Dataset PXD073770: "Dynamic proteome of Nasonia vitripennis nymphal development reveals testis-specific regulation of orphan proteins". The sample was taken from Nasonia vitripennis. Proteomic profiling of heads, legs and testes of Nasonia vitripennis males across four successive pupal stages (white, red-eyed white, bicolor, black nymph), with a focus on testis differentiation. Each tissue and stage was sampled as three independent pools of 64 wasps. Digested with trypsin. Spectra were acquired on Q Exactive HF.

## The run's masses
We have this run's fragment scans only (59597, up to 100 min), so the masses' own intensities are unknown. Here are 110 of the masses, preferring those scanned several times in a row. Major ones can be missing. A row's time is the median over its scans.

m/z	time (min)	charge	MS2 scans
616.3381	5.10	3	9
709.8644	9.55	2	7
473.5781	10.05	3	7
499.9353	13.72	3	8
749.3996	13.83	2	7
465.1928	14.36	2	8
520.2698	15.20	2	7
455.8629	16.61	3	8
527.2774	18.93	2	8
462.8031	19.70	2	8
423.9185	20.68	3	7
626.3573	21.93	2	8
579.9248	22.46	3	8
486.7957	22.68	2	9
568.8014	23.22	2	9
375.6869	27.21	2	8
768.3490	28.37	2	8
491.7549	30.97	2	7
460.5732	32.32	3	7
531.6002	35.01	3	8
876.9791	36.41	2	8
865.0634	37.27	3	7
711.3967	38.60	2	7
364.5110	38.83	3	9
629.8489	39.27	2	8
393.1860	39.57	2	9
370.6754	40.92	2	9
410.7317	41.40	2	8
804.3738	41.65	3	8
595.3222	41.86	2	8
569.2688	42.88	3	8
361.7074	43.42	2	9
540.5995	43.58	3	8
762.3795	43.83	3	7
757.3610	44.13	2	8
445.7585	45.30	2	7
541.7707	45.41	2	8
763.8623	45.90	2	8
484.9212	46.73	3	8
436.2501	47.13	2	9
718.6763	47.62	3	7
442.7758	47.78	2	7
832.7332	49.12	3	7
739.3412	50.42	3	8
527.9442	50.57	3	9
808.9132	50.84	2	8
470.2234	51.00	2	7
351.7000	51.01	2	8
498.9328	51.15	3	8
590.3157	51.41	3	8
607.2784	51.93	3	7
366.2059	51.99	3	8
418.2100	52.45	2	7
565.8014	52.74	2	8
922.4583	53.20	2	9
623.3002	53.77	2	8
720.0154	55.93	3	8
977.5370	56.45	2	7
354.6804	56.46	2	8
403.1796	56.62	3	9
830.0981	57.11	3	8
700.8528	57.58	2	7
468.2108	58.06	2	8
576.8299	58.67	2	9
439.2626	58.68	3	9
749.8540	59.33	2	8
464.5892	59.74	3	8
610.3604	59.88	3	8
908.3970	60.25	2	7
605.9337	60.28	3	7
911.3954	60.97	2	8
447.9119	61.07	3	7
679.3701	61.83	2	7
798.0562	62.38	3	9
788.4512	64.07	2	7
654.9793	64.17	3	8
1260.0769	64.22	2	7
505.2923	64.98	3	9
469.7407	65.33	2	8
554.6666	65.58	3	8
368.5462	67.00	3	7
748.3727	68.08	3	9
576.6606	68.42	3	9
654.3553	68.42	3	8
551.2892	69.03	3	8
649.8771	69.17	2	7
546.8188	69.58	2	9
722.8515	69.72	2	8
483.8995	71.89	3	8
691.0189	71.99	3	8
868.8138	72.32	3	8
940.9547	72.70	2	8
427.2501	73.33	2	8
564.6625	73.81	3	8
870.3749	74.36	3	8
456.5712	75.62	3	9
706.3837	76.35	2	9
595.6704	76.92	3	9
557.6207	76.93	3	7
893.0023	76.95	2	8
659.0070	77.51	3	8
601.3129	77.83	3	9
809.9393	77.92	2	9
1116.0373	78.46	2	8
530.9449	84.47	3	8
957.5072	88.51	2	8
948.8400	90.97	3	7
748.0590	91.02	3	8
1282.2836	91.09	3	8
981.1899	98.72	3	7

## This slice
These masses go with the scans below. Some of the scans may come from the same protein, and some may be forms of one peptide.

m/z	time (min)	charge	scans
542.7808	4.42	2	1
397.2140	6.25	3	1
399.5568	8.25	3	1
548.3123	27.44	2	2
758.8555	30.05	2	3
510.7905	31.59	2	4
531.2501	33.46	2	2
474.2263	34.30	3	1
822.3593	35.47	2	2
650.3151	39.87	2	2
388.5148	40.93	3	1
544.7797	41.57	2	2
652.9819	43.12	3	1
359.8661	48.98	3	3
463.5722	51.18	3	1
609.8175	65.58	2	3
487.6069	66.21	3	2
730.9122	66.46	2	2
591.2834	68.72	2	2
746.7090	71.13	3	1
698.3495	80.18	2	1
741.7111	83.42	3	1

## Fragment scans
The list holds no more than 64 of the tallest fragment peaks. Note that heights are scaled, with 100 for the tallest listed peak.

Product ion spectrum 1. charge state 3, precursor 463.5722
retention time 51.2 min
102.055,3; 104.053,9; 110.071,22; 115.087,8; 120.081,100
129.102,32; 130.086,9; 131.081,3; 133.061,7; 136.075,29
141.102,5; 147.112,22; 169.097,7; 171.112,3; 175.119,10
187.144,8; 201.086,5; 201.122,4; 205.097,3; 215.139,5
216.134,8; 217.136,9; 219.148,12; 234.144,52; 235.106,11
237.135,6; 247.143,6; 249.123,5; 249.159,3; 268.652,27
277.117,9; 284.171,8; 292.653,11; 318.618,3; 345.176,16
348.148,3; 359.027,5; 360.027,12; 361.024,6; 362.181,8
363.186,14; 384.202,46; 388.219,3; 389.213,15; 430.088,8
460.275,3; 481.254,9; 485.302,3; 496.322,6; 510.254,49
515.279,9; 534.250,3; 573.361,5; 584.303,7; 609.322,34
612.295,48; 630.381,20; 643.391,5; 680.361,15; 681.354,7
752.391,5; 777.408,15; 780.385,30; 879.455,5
Peptide candidates:
- FVHPMPAVFESK | firm
Source protein: Trehalose-6-phosphate synthase (100120006, A0A7M7IZH9)
Peak assignments: 120.081 = imm. F, 234.144 = y2, 510.254 = y4, 612.295 = b5, 384.202 = b3, 609.322 = y5, 129.102 = y1-H2O, 780.385 = b7, 110.071 = imm. H, 147.112 = y1, 345.176 = y3-H2O, 777.408 = y7, 680.361 = y6, 389.213 = y7^2+, 363.186 = y3, 219.148 = a2, 277.117 = int. FE, 481.254 = b4, 130.086 = y1-NH3, 104.053 = imm. M, 216.134 = y2-H2O, 584.303 = a5, 169.097 = int. PA, 247.143 = b2, 237.135 = int. VH, 249.123 = int. FE-CO, 141.102 = int. PA-CO, 752.391 = a7, 879.455 = b8, 102.055 = imm. E, 171.112 = int. AV

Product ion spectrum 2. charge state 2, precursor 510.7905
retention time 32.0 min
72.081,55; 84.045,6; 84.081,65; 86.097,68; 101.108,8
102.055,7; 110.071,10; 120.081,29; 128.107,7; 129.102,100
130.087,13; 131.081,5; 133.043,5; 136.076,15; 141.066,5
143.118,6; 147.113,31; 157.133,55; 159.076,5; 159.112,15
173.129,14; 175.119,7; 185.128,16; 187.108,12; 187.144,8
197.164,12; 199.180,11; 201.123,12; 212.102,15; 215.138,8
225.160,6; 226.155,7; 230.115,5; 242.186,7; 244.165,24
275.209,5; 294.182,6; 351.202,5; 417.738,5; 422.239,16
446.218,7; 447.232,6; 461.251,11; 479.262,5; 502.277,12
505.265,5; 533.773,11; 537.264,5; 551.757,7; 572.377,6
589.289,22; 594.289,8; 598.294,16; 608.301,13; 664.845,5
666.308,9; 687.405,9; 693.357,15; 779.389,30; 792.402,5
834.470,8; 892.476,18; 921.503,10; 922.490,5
Peptide candidates:
- KLIEDAGFK | firm
Source protein: Trehalose-6-phosphate synthase (100120006, A0A7M7IZH9)
Peak assignments: 129.102 = y1-H2O, 86.097 = imm. L/I, 84.081 = imm. K-NH3, 147.113 = y1, 779.389 = y7, 120.081 = imm. F, 892.476 = y8, 422.239 = y4, 130.087 = y1-NH3, 502.277 = precursor-NH3^2+, 666.308 = y6, 101.108 = a1, 102.055 = imm. E, 242.186 = b2, 225.160 = b2-NH3, 294.182 = y2, 84.045 = imm. E-H2O, 537.264 = y5, 351.202 = y3
Probable co-eluting peptide: VSFDSPIKK (2+), giving 187.108 = b2, 275.209 = y2, 572.377 = y5, 687.405 = y6, 834.470 = y7, 921.503 = y8

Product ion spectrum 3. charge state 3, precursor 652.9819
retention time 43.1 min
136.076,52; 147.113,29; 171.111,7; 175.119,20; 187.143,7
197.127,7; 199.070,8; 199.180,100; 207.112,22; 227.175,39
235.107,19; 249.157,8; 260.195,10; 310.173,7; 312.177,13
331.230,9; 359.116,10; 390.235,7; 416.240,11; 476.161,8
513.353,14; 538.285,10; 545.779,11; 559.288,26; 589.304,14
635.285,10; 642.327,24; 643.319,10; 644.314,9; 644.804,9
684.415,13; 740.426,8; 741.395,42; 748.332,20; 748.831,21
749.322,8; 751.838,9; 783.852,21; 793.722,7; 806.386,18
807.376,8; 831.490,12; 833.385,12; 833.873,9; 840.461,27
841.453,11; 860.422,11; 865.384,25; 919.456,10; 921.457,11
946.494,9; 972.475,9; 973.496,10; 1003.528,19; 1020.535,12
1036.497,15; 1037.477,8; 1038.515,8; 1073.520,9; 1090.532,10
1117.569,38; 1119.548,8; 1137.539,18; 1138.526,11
Peptide candidates:
- IIYAGDDATDEDAM[Oxidation]KALK picked at isotope +1 | firm
Source protein: Trehalose-6-phosphate synthase (100120006, A0A7M7IZH9)
Peak assignments: 199.180 = a2, 136.076 = imm. Y, 227.175 = b2, 147.113 = y1, 865.384 = y16^2+, 783.852 = y15^2+, 748.831 = y14^2+ 13C, 748.332 = y14^2+, 1137.539 = y10, 1036.497 = y9, 833.385 = y16-CH4SO^2+, 921.457 = y8, 359.116 = int. AGDD, 260.195 = y2, 331.230 = y3, 1119.548 = y10-H2O, 390.235 = b3

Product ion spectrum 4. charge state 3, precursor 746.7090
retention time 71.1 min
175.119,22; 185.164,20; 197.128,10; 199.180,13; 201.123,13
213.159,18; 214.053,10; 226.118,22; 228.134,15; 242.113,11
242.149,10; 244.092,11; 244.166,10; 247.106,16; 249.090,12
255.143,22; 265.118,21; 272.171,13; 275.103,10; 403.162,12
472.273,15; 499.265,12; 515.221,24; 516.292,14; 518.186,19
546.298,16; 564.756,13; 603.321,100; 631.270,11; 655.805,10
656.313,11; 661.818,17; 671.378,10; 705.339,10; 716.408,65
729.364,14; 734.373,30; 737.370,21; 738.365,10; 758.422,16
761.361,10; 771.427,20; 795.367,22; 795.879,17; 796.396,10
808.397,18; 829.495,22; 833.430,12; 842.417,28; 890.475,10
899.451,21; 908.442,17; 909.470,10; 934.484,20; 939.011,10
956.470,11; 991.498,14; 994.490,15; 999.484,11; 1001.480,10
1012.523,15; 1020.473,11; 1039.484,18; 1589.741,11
Peptide candidates:
- EYQDLKLEM[Oxidation]DQLIGSINGR | good
Source protein: Trehalose-6-phosphate synthase (100120006, A0A7M7IZH9)
Peak assignments: 603.321 = y6, 716.408 = y7, 175.119 = y1, 829.495 = y8, 265.118 = a2, 518.186 = b4-H2O, 546.298 = y5, 403.162 = b3-H2O, 631.270 = b5-H2O, 1001.480 = b8-H2O, 275.103 = b2-H2O, 909.470 = y16^2+, 890.475 = b7

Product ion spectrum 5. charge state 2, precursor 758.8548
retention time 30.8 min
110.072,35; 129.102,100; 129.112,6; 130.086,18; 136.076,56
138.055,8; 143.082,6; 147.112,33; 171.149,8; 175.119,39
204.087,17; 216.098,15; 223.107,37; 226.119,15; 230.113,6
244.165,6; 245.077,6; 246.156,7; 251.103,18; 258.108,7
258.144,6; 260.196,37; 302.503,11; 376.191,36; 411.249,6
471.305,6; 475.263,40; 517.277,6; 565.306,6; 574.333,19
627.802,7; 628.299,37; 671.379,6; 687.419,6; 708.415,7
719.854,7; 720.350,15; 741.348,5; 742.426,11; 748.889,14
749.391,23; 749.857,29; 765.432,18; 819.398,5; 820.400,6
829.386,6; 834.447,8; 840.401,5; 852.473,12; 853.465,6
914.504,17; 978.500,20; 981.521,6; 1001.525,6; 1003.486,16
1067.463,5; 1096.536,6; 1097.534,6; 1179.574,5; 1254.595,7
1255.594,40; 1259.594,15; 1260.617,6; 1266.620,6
Peptide candidates:
- SYSSNGSM[Oxidation]IVVSNR | firm
Source protein: Trehalose-6-phosphate synthase (100120006, A0A7M7IZH9)
Peak assignments: 136.076 = imm. Y, 475.263 = y4, 175.119 = y1, 223.107 = a2, 376.191 = y3, 749.857 = precursor-H2O^2+, 978.500 = y9, 574.333 = y5, 251.103 = b2, 834.447 = y7, 687.419 = y6, 1266.620 = y12, 129.112 = imm. R, 1179.574 = y11
Probable co-eluting peptide: EIEKTQEIGTAASTAAAEPAKR (3+), giving 471.305 = y4, 671.379 = y6, 742.426 = y7, 914.504 = y9

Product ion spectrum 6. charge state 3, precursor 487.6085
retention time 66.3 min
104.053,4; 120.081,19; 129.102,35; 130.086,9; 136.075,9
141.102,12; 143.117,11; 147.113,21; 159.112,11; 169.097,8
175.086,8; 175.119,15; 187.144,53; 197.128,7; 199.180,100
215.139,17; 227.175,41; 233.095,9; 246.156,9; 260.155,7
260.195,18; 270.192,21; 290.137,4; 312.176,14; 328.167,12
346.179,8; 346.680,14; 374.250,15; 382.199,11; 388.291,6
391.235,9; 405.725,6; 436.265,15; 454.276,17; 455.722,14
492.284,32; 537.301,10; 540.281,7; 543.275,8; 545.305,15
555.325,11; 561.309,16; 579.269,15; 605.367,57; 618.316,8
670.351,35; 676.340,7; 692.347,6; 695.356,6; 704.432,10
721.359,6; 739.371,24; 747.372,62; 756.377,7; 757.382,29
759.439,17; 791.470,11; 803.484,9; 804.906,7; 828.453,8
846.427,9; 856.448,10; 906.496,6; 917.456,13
Peptide candidates:
- RLPSTDSVLTMLK | firm
Source protein: Trehalose-6-phosphate synthase (100120006, A0A7M7IZH9)
Peak assignments: 605.367 = y5, 670.351 = b6, 129.102 = y1-H2O, 492.284 = y4, 757.382 = b7, 739.371 = b7-H2O, 147.113 = y1, 270.192 = b2, 260.195 = y2, 454.276 = b4, 436.265 = b4-H2O, 175.119 = b3-H2O^2+, 328.167 = int. LTM-H2O, 555.325 = b5, 791.470 = y7, 856.448 = b8, 704.432 = y6, 391.235 = y3, 130.086 = y1-NH3, 346.179 = int. LTM, 828.453 = a8, 906.496 = y8, 104.053 = imm. M

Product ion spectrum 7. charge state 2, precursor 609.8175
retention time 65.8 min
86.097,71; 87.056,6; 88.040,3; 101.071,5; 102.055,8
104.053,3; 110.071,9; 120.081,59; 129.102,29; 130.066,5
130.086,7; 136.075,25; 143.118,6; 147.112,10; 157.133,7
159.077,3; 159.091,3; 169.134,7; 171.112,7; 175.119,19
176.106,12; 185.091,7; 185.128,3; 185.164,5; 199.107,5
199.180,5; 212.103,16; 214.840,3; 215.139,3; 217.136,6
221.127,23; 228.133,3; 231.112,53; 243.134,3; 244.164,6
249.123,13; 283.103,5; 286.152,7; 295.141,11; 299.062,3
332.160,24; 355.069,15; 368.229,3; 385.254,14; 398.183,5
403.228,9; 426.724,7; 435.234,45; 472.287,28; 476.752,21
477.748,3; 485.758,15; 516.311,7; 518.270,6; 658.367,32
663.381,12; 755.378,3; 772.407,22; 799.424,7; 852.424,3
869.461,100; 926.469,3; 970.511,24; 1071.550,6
Peptide candidates:
- FTTPNWSPIR | firm
Source protein: Trehalose-6-phosphate synthase (100120006, A0A7M7IZH9)
Peak assignments: 869.461 = y7, 86.097 = imm. L/I, 120.081 = imm. F, 231.112 = b2-H2O, 435.234 = y7^2+, 658.367 = y5, 472.287 = y4, 970.511 = y8, 332.160 = b3-H2O, 221.127 = a2, 772.407 = y6, 476.752 = y8-H2O^2+, 175.119 = y1, 212.103 = int. PN, 485.758 = y8^2+, 385.254 = y3, 249.123 = b2, 171.112 = int. TP-CO, 185.091 = int. SP, 426.724 = y7-NH3^2+, 87.056 = imm. N, 1071.550 = y9, 398.183 = int. PNW, 199.107 = int. TP, 159.091 = imm. W, 755.378 = y6-NH3, 368.229 = y3-NH3

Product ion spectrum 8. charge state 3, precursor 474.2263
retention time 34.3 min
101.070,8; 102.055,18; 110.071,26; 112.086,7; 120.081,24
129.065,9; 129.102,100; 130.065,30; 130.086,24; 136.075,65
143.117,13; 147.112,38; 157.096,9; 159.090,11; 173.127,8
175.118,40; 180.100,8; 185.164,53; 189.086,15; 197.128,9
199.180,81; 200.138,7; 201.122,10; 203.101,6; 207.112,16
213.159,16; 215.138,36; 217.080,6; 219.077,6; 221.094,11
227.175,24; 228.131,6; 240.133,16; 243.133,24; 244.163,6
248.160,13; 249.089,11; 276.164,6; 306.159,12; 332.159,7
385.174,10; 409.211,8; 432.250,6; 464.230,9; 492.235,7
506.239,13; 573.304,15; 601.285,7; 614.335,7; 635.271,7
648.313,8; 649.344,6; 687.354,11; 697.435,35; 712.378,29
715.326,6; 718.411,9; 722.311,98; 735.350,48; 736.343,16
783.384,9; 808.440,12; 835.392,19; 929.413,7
Peptide candidates:
- EKAYDVNHWMK | firm
Source protein: Trehalose-6-phosphate synthase (100120006, A0A7M7IZH9)
Peak assignments: 129.102 = y1-H2O, 136.075 = imm. Y, 147.112 = y1, 110.071 = imm. H, 130.086 = y1-NH3, 102.055 = a1, 240.133 = b2-H2O, 159.090 = imm. W, 464.230 = y3, 601.285 = y4, 929.413 = y7, 492.235 = b4, 715.326 = y5

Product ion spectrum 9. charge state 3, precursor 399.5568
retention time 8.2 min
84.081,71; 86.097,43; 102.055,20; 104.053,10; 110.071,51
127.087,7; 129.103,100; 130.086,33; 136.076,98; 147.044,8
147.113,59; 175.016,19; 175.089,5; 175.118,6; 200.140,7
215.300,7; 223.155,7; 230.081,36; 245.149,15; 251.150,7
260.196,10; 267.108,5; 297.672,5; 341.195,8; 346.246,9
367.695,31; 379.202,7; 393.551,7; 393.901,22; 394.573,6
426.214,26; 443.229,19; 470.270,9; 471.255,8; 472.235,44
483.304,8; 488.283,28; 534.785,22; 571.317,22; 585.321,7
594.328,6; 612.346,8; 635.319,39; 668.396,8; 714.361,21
Peptide candidates:
- RPSMIEHAKK | firm
Source protein: Trehalose-6-phosphate synthase (100120006, A0A7M7IZH9)
Peak assignments: 129.103 = y1-H2O, 84.081 = imm. K-NH3, 147.113 = y1, 110.071 = imm. H, 472.235 = b4, 86.097 = imm. L/I, 130.086 = y1-NH3, 426.214 = b7^2+, 714.361 = b6, 102.055 = imm. E, 104.053 = imm. M, 346.246 = y3, 341.195 = b3, 483.304 = y4, 612.346 = y5, 585.321 = b5, 393.551 = precursor-H2O^3+, 297.672 = y5-H2O^2+

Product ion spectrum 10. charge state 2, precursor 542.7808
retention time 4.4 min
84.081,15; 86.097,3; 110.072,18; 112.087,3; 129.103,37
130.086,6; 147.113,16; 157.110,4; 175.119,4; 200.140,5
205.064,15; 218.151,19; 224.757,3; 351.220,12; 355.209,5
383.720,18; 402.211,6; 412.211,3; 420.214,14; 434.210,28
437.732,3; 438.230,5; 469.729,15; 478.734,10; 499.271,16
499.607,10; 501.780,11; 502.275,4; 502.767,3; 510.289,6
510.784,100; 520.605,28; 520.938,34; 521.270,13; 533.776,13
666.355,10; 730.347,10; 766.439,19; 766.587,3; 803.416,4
Peptide candidates:
- RPSM[Oxidation]IEHAK | good
Source protein: Trehalose-6-phosphate synthase (100120006, A0A7M7IZH9)
Peak assignments: 510.784 = precursor-CH4SO^2+, 129.103 = y1-H2O, 434.210 = b7^2+, 218.151 = y2, 110.072 = imm. H, 147.113 = y1, 469.729 = b8^2+, 84.081 = imm. K-NH3, 533.776 = precursor-H2O^2+, 730.347 = b6, 666.355 = b6-CH4SO, 130.086 = y1-NH3, 200.140 = y2-H2O, 355.209 = y3, 803.416 = b7-CH4SO, 86.097 = imm. L/I, 112.087 = imm. R-NH3

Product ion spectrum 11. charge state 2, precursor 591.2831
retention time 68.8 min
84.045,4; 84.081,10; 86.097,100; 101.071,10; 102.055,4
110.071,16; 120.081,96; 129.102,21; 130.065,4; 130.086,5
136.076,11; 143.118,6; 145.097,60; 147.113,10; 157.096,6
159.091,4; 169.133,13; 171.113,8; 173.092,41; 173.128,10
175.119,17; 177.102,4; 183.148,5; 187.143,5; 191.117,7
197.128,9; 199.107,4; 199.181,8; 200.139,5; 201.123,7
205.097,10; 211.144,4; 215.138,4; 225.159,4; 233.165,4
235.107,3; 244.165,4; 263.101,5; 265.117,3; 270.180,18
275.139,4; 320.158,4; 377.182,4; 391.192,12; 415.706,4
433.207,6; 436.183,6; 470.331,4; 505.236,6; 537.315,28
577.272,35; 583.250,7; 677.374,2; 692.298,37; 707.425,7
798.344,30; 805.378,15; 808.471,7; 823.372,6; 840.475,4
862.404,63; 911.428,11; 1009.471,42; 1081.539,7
Peptide candidates:
- TAFGLDWSER | firm
Source protein: Trehalose-6-phosphate synthase (100120006, A0A7M7IZH9)
Peak assignments: 86.097 = imm. L/I, 120.081 = imm. F, 862.404 = y7, 145.097 = a2, 1009.471 = y8, 173.092 = b2, 692.298 = y5, 577.272 = y4, 175.119 = y1, 805.378 = y6, 391.192 = y3, 205.097 = int. FG, 171.113 = int. GL, 433.207 = int. FGLD, 505.236 = y8^2+, 143.118 = int. GL-CO, 102.055 = imm. E, 159.091 = imm. W, 177.102 = int. FG-CO, 84.045 = imm. E-H2O, 320.158 = b3, 377.182 = b4

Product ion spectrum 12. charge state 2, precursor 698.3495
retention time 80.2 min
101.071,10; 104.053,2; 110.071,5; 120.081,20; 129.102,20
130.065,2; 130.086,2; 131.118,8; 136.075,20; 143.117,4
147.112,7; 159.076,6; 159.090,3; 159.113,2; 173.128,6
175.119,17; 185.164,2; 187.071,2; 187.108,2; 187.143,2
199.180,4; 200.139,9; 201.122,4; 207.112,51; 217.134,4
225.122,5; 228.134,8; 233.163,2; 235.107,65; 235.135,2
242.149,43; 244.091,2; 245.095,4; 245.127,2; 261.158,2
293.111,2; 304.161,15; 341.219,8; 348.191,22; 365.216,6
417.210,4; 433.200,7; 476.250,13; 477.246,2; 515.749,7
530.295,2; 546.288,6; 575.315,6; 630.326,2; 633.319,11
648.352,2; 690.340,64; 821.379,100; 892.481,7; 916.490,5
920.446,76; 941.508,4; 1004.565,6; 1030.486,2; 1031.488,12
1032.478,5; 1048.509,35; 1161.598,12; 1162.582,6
Peptide candidates:
- SFLQVMGSLEER | firm
Source protein: Trehalose-6-phosphate synthase (100120006, A0A7M7IZH9)
Peak assignments: 821.379 = y7, 920.446 = y8, 235.107 = b2, 690.340 = y6, 207.112 = a2, 242.149 = int. LQ, 1048.509 = y9, 348.191 = b3, 120.081 = imm. F, 175.119 = y1, 304.161 = y2, 476.250 = b4, 1031.488 = y9-NH3, 1161.598 = y10, 633.319 = y5, 101.071 = imm. Q, 200.139 = int. QV-CO, 228.134 = int. QV, 341.219 = int. LQV, 515.749 = y9-H2O^2+, 433.200 = y3, 575.315 = b5, 546.288 = y4, 173.128 = int. SL-CO, 201.122 = int. SL, 104.053 = imm. M, 233.163 = int. FL-CO, 261.158 = int. FL

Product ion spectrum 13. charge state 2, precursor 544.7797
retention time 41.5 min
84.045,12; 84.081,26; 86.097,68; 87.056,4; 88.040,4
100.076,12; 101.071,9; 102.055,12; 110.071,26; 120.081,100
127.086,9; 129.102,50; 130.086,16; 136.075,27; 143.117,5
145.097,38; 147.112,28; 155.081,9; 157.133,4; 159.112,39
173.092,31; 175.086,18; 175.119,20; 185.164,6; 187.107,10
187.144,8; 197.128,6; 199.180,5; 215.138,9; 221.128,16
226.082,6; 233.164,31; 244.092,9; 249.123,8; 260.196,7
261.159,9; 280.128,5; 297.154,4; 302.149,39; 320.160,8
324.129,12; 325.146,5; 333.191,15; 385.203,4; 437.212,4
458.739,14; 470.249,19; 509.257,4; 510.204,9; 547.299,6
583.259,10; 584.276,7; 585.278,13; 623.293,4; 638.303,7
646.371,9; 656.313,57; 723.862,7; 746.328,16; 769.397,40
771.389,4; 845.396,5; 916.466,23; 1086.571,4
Peptide candidates:
- ATFIADHWK | firm
Source protein: Trehalose-6-phosphate synthase (100120006, A0A7M7IZH9)
Peak assignments: 120.081 = imm. F, 86.097 = imm. L/I, 656.313 = y5, 129.102 = y1-H2O, 769.397 = y6, 302.149 = b3-H2O, 145.097 = a2, 173.092 = b2, 233.164 = int. FI-CO, 147.112 = y1, 110.071 = imm. H, 84.081 = imm. K-NH3, 916.466 = y7, 470.249 = y3, 130.086 = y1-NH3, 221.128 = int. TF-CO, 333.191 = y2, 458.739 = y7^2+, 585.278 = y4, 324.129 = int. ADH, 155.081 = b2-H2O, 261.159 = int. FI, 249.123 = int. TF, 320.160 = b3, 638.303 = y5-H2O, 88.040 = imm. D, 385.203 = y6^2+, 509.257 = y8^2+, 437.212 = int. IADH

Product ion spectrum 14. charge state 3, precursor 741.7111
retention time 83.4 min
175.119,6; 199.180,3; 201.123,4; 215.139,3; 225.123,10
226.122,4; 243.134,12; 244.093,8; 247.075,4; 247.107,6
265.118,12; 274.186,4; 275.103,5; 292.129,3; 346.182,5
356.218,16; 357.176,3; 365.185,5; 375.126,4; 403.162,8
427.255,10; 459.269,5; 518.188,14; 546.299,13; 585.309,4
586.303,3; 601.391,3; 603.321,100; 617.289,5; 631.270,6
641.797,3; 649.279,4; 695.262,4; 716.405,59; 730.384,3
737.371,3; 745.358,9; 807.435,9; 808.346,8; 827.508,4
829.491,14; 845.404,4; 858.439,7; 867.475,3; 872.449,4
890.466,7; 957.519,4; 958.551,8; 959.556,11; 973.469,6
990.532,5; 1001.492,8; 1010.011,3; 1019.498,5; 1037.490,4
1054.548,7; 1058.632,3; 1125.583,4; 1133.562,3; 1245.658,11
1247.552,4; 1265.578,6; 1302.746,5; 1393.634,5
Peptide candidates:
- EYQDLKLEMDQLIGSINGR picked at isotope +1 | firm
Source protein: Trehalose-6-phosphate synthase (100120006, A0A7M7IZH9)
Peak assignments: 603.321 = y6, 716.405 = y7, 829.491 = y8, 518.188 = b4-H2O, 546.299 = y5, 265.118 = a2, 243.134 = int. LE, 225.123 = int. LE-H2O, 745.358 = b12-NH3^2+, 244.093 = int. QD, 403.162 = b3-H2O, 1001.492 = b8-H2O, 1054.548 = y10-H2O, 890.466 = b7, 631.270 = b5-H2O, 175.119 = y1, 1265.578 = b10, 346.182 = y3, 1393.634 = b11, 1019.498 = b8, 459.269 = y4, 275.103 = b2-H2O, 585.309 = y6-H2O, 201.123 = int. SI, 872.449 = b7-H2O, 649.279 = b5, 247.075 = int. MD, 1247.552 = b10-H2O, 215.139 = int. LE-CO, 357.176 = int. QDL, 586.303 = y6-NH3, 292.129 = int. YQ

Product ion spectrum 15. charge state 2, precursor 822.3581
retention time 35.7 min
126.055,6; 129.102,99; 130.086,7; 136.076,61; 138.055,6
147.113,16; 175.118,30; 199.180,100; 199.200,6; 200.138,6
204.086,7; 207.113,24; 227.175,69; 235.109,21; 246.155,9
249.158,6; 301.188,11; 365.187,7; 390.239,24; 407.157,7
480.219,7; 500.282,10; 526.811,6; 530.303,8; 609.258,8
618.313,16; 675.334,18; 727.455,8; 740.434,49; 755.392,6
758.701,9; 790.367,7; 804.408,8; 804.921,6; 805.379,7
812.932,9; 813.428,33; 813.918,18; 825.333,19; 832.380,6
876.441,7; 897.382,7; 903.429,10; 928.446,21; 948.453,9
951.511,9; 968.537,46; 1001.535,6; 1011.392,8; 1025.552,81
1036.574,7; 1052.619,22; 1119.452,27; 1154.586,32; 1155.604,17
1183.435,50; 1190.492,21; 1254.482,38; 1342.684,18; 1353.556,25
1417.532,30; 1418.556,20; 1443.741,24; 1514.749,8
Peptide candidates:
- IIYAGDDATDEDAM[Oxidation]K | firm
Source protein: Trehalose-6-phosphate synthase (100120006, A0A7M7IZH9)
Peak assignments: 199.180 = a2, 129.102 = y1-H2O, 227.175 = b2, 136.076 = imm. Y, 1183.435 = y11, 1254.482 = y12, 1417.532 = y13, 1119.452 = y11-CH4SO, 390.239 = b3, 825.333 = y7, 147.113 = y1, 301.188 = y3-CH4SO, 500.282 = b5-H2O, 1011.392 = y9, 609.258 = y5, 480.219 = y4, 365.187 = y3, 407.157 = int. YAGD, 130.086 = y1-NH3

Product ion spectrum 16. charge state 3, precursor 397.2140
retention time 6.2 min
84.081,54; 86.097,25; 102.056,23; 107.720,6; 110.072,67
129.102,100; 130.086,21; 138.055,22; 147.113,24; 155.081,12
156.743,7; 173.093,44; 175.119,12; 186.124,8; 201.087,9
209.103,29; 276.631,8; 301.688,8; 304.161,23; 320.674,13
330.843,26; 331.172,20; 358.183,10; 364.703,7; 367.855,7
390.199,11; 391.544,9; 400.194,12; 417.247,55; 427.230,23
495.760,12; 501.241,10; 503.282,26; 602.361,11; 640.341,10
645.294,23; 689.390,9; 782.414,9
Peptide candidates:
- RNETSGKLER | firm
Source protein: Trehalose-6-phosphate synthase (100120006, A0A7M7IZH9)
Peak assignments: 417.247 = y3, 84.081 = imm. K-NH3, 86.097 = imm. L/I, 645.294 = b6, 304.161 = y2, 102.056 = imm. E, 175.119 = y1, 400.194 = b3, 602.361 = y5, 501.241 = b4, 689.390 = y6, 301.688 = y5^2+

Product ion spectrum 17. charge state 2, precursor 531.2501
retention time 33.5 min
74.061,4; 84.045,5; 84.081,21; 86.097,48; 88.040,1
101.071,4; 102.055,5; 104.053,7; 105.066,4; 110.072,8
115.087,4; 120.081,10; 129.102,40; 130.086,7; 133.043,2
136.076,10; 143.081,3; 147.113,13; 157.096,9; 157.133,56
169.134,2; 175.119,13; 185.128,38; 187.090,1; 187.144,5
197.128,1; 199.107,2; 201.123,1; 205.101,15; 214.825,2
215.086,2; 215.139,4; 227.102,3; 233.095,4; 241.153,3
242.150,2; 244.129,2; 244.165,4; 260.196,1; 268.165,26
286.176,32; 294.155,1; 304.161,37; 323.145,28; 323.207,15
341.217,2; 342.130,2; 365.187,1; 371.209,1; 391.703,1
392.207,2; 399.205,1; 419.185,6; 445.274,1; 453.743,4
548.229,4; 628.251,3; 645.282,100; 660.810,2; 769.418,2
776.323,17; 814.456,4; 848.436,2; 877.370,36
Peptide candidates:
- ALTMPEDER | firm
Source protein: Trehalose-6-phosphate synthase (100120006, A0A7M7IZH9)
Peak assignments: 645.282 = y5, 157.133 = a2, 86.097 = imm. L/I, 185.128 = b2, 304.161 = y2, 877.370 = y7, 286.176 = b3, 323.145 = y5^2+, 268.165 = b3-H2O, 776.323 = y6, 205.101 = int. TM-CO, 175.119 = y1, 104.053 = imm. M, 419.185 = y3, 187.144 = int. LT-CO, 84.045 = imm. E-H2O, 102.055 = imm. E, 215.139 = int. LT, 233.095 = int. TM, 548.229 = y4, 74.061 = imm. T, 628.251 = y5-NH3, 227.102 = int. PE, 199.107 = int. PE-CO, 215.086 = int. TM-H2O, 342.130 = int. PED, 399.205 = b4-H2O, 197.128 = int. LT-H2O, 88.040 = imm. D

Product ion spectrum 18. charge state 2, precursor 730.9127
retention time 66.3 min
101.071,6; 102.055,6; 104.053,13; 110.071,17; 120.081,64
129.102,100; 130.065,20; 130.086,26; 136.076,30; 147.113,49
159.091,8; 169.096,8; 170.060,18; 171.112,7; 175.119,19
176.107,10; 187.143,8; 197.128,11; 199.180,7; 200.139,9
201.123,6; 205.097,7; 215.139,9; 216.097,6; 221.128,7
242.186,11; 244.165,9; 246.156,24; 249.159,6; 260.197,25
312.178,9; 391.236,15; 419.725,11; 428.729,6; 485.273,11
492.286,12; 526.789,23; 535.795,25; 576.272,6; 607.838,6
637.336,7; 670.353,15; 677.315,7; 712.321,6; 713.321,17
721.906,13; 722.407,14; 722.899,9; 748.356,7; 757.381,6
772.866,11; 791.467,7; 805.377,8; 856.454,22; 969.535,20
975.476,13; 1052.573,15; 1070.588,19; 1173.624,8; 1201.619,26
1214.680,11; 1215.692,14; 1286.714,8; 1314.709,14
Same neutral mass as scan 6, at another charge and at about the same time. Shared peaks include scan 6's b6, b7, b8, y1, y2, y3, y4 and y7.
Peptide candidates:
- RLPSTDSVLTMLK | firm
Source protein: Trehalose-6-phosphate synthase (100120006, A0A7M7IZH9)
Peak assignments: 129.102 = y1-H2O, 147.113 = y1, 130.086 = y1-NH3, 1201.619 = b11, 535.795 = b10^2+, 260.197 = y2, 526.789 = b10-H2O^2+, 856.454 = b8, 969.535 = b9, 1070.588 = b10, 670.353 = b6, 391.236 = y3, 1052.573 = b10-H2O, 1314.709 = b12, 722.407 = precursor-NH3^2+, 104.053 = imm. M, 721.906 = precursor-H2O^2+, 492.286 = y4, 197.128 = int. LT-H2O, 485.273 = b9^2+, 242.186 = y2-H2O, 419.725 = b8-H2O^2+, 215.139 = int. LT, 1286.714 = y12-H2O, 1173.624 = y11-H2O, 187.143 = int. LT-CO, 791.467 = y7, 757.381 = b7, 428.729 = b8^2+

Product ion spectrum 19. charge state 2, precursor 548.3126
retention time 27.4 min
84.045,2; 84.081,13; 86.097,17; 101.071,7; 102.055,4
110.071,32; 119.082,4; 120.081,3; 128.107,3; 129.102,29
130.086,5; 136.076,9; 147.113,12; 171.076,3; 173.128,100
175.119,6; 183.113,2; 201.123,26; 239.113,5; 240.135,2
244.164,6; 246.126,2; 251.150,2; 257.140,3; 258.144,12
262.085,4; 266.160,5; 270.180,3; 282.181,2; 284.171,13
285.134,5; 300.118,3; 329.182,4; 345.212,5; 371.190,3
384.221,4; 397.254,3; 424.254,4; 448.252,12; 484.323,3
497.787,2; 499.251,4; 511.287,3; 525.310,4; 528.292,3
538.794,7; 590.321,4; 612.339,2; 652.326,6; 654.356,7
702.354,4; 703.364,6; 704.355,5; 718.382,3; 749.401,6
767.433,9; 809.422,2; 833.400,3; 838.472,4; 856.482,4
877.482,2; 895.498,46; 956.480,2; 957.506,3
Peptide candidates:
- TVGALEQIHK | firm
Source protein: Trehalose-6-phosphate synthase (100120006, A0A7M7IZH9)
Peak assignments: 173.128 = a2, 895.498 = y8, 110.071 = imm. H, 129.102 = y1-H2O, 201.123 = b2, 86.097 = imm. L/I, 284.171 = y2, 84.081 = imm. K-NH3, 147.113 = y1, 258.144 = b3, 448.252 = y8^2+, 767.433 = y6, 654.356 = y5, 101.071 = imm. Q, 266.160 = y2-H2O, 130.086 = y1-NH3, 329.182 = b4, 424.254 = b5-H2O, 525.310 = y4, 384.221 = y6^2+, 102.055 = imm. E, 838.472 = y7, 397.254 = y3, 371.190 = int. LEQ, 251.150 = int. IH, 183.113 = b2-H2O, 497.787 = y9^2+, 240.135 = b3-H2O, 84.045 = imm. E-H2O, 877.482 = y8-H2O

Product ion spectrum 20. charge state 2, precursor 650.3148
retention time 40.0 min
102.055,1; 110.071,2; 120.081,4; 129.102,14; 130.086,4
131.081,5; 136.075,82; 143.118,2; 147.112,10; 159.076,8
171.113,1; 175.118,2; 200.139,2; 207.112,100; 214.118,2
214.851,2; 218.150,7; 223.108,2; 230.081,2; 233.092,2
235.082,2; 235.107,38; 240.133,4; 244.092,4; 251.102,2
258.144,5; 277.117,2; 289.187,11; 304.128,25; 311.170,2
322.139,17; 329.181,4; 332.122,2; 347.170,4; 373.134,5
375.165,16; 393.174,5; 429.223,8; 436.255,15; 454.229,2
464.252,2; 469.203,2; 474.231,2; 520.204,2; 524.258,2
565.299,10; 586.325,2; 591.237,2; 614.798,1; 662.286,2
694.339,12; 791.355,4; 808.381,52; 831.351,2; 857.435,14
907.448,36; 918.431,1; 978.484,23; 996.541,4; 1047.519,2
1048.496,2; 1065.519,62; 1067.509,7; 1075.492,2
Peptide candidates:
- AYSAVNEEFAAK | firm
Source protein: Trehalose-6-phosphate synthase (100120006, A0A7M7IZH9)
Peak assignments: 207.112 = a2, 136.075 = imm. Y, 1065.519 = y10, 808.381 = y7, 235.107 = b2, 907.448 = y8, 304.128 = b3-H2O, 978.484 = y9, 322.139 = b3, 375.165 = b4-H2O, 436.255 = y4, 129.102 = y1-H2O, 694.339 = y6, 289.187 = y3, 565.299 = y5, 147.112 = y1, 159.076 = int. SA, 218.150 = y2, 131.081 = int. SA-CO, 373.134 = int. NEE, 393.174 = b4, 258.144 = int. SAV, 130.086 = y1-NH3, 120.081 = imm. F, 244.092 = int. NE, 240.133 = int. SAV-H2O, 791.355 = y7-NH3, 143.118 = int. AV-CO, 277.117 = int. EF, 214.118 = int. VN, 474.231 = b5-H2O, 520.204 = int. NEEF, 1048.496 = y10-NH3, 251.102 = int. YS, 524.258 = y10-H2O^2+, 454.229 = y8^2+, 223.108 = int. YS-CO, 233.092 = int. YS-H2O, 200.139 = y2-H2O, 171.113 = int. AV, 614.798 = y11^2+, 102.055 = imm. E

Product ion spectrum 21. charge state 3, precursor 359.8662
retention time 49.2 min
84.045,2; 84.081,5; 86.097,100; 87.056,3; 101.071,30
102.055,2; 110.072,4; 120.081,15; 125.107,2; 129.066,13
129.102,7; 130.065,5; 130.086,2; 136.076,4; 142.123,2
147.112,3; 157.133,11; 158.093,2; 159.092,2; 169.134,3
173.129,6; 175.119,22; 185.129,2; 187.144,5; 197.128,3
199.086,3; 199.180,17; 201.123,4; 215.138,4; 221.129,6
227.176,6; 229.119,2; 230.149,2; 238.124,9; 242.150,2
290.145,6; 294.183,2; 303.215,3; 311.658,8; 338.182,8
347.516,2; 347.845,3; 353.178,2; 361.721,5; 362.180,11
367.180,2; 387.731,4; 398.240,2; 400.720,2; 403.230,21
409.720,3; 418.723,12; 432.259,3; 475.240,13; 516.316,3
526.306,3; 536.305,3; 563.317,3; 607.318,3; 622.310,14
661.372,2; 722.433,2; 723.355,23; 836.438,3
Peptide candidates:
- GALLTFHYR | firm
Source protein: Trehalose-6-phosphate synthase (100120006, A0A7M7IZH9)
Peak assignments: 86.097 = imm. L/I, 101.071 = a2, 723.355 = y5, 175.119 = y1, 199.180 = int. LL-CO, 120.081 = imm. F, 622.310 = y4, 129.066 = b2, 475.240 = y3, 418.723 = y6^2+, 362.180 = y5^2+, 157.133 = int. AL-CO, 238.124 = y3^2+, 311.658 = y4^2+, 338.182 = y2, 227.176 = int. LL, 187.144 = int. LT-CO, 215.138 = int. LT, 136.076 = imm. Y, 110.072 = imm. H, 197.128 = int. LT-H2O, 836.438 = y6, 409.720 = y6-H2O^2+, 185.129 = int. AL, 158.093 = y1-NH3, 353.178 = y5-H2O^2+, 242.150 = b3

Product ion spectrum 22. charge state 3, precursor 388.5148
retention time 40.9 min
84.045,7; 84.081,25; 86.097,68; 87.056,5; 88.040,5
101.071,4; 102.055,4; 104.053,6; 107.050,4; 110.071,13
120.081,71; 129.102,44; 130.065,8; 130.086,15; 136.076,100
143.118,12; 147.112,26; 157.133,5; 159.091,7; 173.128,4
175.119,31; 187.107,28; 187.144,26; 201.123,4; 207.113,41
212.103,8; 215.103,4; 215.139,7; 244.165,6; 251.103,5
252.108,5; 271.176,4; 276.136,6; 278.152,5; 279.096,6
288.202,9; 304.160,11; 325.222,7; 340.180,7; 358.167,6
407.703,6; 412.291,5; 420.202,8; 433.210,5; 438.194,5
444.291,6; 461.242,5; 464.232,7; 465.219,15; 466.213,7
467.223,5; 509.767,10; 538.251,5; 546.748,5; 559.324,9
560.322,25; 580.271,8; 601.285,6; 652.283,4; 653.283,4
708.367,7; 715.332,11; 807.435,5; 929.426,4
Compared with scan 8, this peptide measures about 257.13 Da lighter. Recurring here: that scan's y1, y3, y4, y5 and y7.
Peptide candidates:
- AYDVNHWMK | firm
Source protein: Trehalose-6-phosphate synthase (100120006, A0A7M7IZH9)
Peak assignments: 136.076 = imm. Y, 129.102 = y1-H2O, 207.113 = a2, 147.112 = y1, 84.081 = imm. K-NH3, 130.086 = y1-NH3, 465.219 = y7^2+, 110.071 = imm. H, 715.332 = y5, 464.232 = y3, 159.091 = imm. W, 407.703 = y6^2+, 358.167 = y5^2+, 104.053 = imm. M, 601.285 = y4, 88.040 = imm. D, 546.748 = y8^2+, 87.056 = imm. N, 278.152 = y2, 929.426 = y7

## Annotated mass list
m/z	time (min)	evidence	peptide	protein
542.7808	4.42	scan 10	RPSM[Oxidation]IEHAK	Trehalose-6-phosphate synthase (A0A7M7IZH9)
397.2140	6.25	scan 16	RNETSGKLER	Trehalose-6-phosphate synthase (A0A7M7IZH9)
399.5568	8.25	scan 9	RPSMIEHAKK	Trehalose-6-phosphate synthase (A0A7M7IZH9)
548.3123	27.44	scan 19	TVGALEQIHK	Trehalose-6-phosphate synthase (A0A7M7IZH9)
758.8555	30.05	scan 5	SYSSNGSM[Oxidation]IVVSNR	Trehalose-6-phosphate synthase (A0A7M7IZH9)
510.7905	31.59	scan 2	KLIEDAGFK	Trehalose-6-phosphate synthase (A0A7M7IZH9)
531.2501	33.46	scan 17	ALTMPEDER	Trehalose-6-phosphate synthase (A0A7M7IZH9)
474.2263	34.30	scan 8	EKAYDVNHWMK	Trehalose-6-phosphate synthase (A0A7M7IZH9)
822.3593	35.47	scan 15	IIYAGDDATDEDAM[Oxidation]K	Trehalose-6-phosphate synthase (A0A7M7IZH9)
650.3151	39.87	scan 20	AYSAVNEEFAAK	Trehalose-6-phosphate synthase (A0A7M7IZH9)
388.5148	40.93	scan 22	AYDVNHWMK	Trehalose-6-phosphate synthase (A0A7M7IZH9)
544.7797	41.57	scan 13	ATFIADHWK	Trehalose-6-phosphate synthase (A0A7M7IZH9)
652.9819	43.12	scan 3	IIYAGDDATDEDAM[Oxidation]KALK picked at isotope +1	Trehalose-6-phosphate synthase (A0A7M7IZH9)
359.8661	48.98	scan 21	GALLTFHYR	Trehalose-6-phosphate synthase (A0A7M7IZH9)
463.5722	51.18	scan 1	FVHPMPAVFESK	Trehalose-6-phosphate synthase (A0A7M7IZH9)
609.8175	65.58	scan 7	FTTPNWSPIR	Trehalose-6-phosphate synthase (A0A7M7IZH9)
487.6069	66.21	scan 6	RLPSTDSVLTMLK	Trehalose-6-phosphate synthase (A0A7M7IZH9)
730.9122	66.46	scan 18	RLPSTDSVLTMLK	Trehalose-6-phosphate synthase (A0A7M7IZH9)
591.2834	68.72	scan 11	TAFGLDWSER	Trehalose-6-phosphate synthase (A0A7M7IZH9)
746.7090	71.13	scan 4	EYQDLKLEM[Oxidation]DQLIGSINGR	Trehalose-6-phosphate synthase (A0A7M7IZH9)
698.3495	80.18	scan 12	SFLQVMGSLEER	Trehalose-6-phosphate synthase (A0A7M7IZH9)
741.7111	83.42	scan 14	EYQDLKLEMDQLIGSINGR picked at isotope +1	Trehalose-6-phosphate synthase (A0A7M7IZH9)

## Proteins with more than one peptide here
- Scans 1, 2, 3, 4, 5, 6, 7, 8, 9, 10, 11, 12, 13, 14, 15, 16, 17, 18, 19, 20, 21 and 22: 20 peptides of Trehalose-6-phosphate synthase (100120006, A0A7M7IZH9). These scans cover residues 6-19, 26-35, 124-154, 343-371, 453-461, 472-494, 603-614, 637-645, 652-669, 697-706, 709-726 and 747-759 of its 798 residues.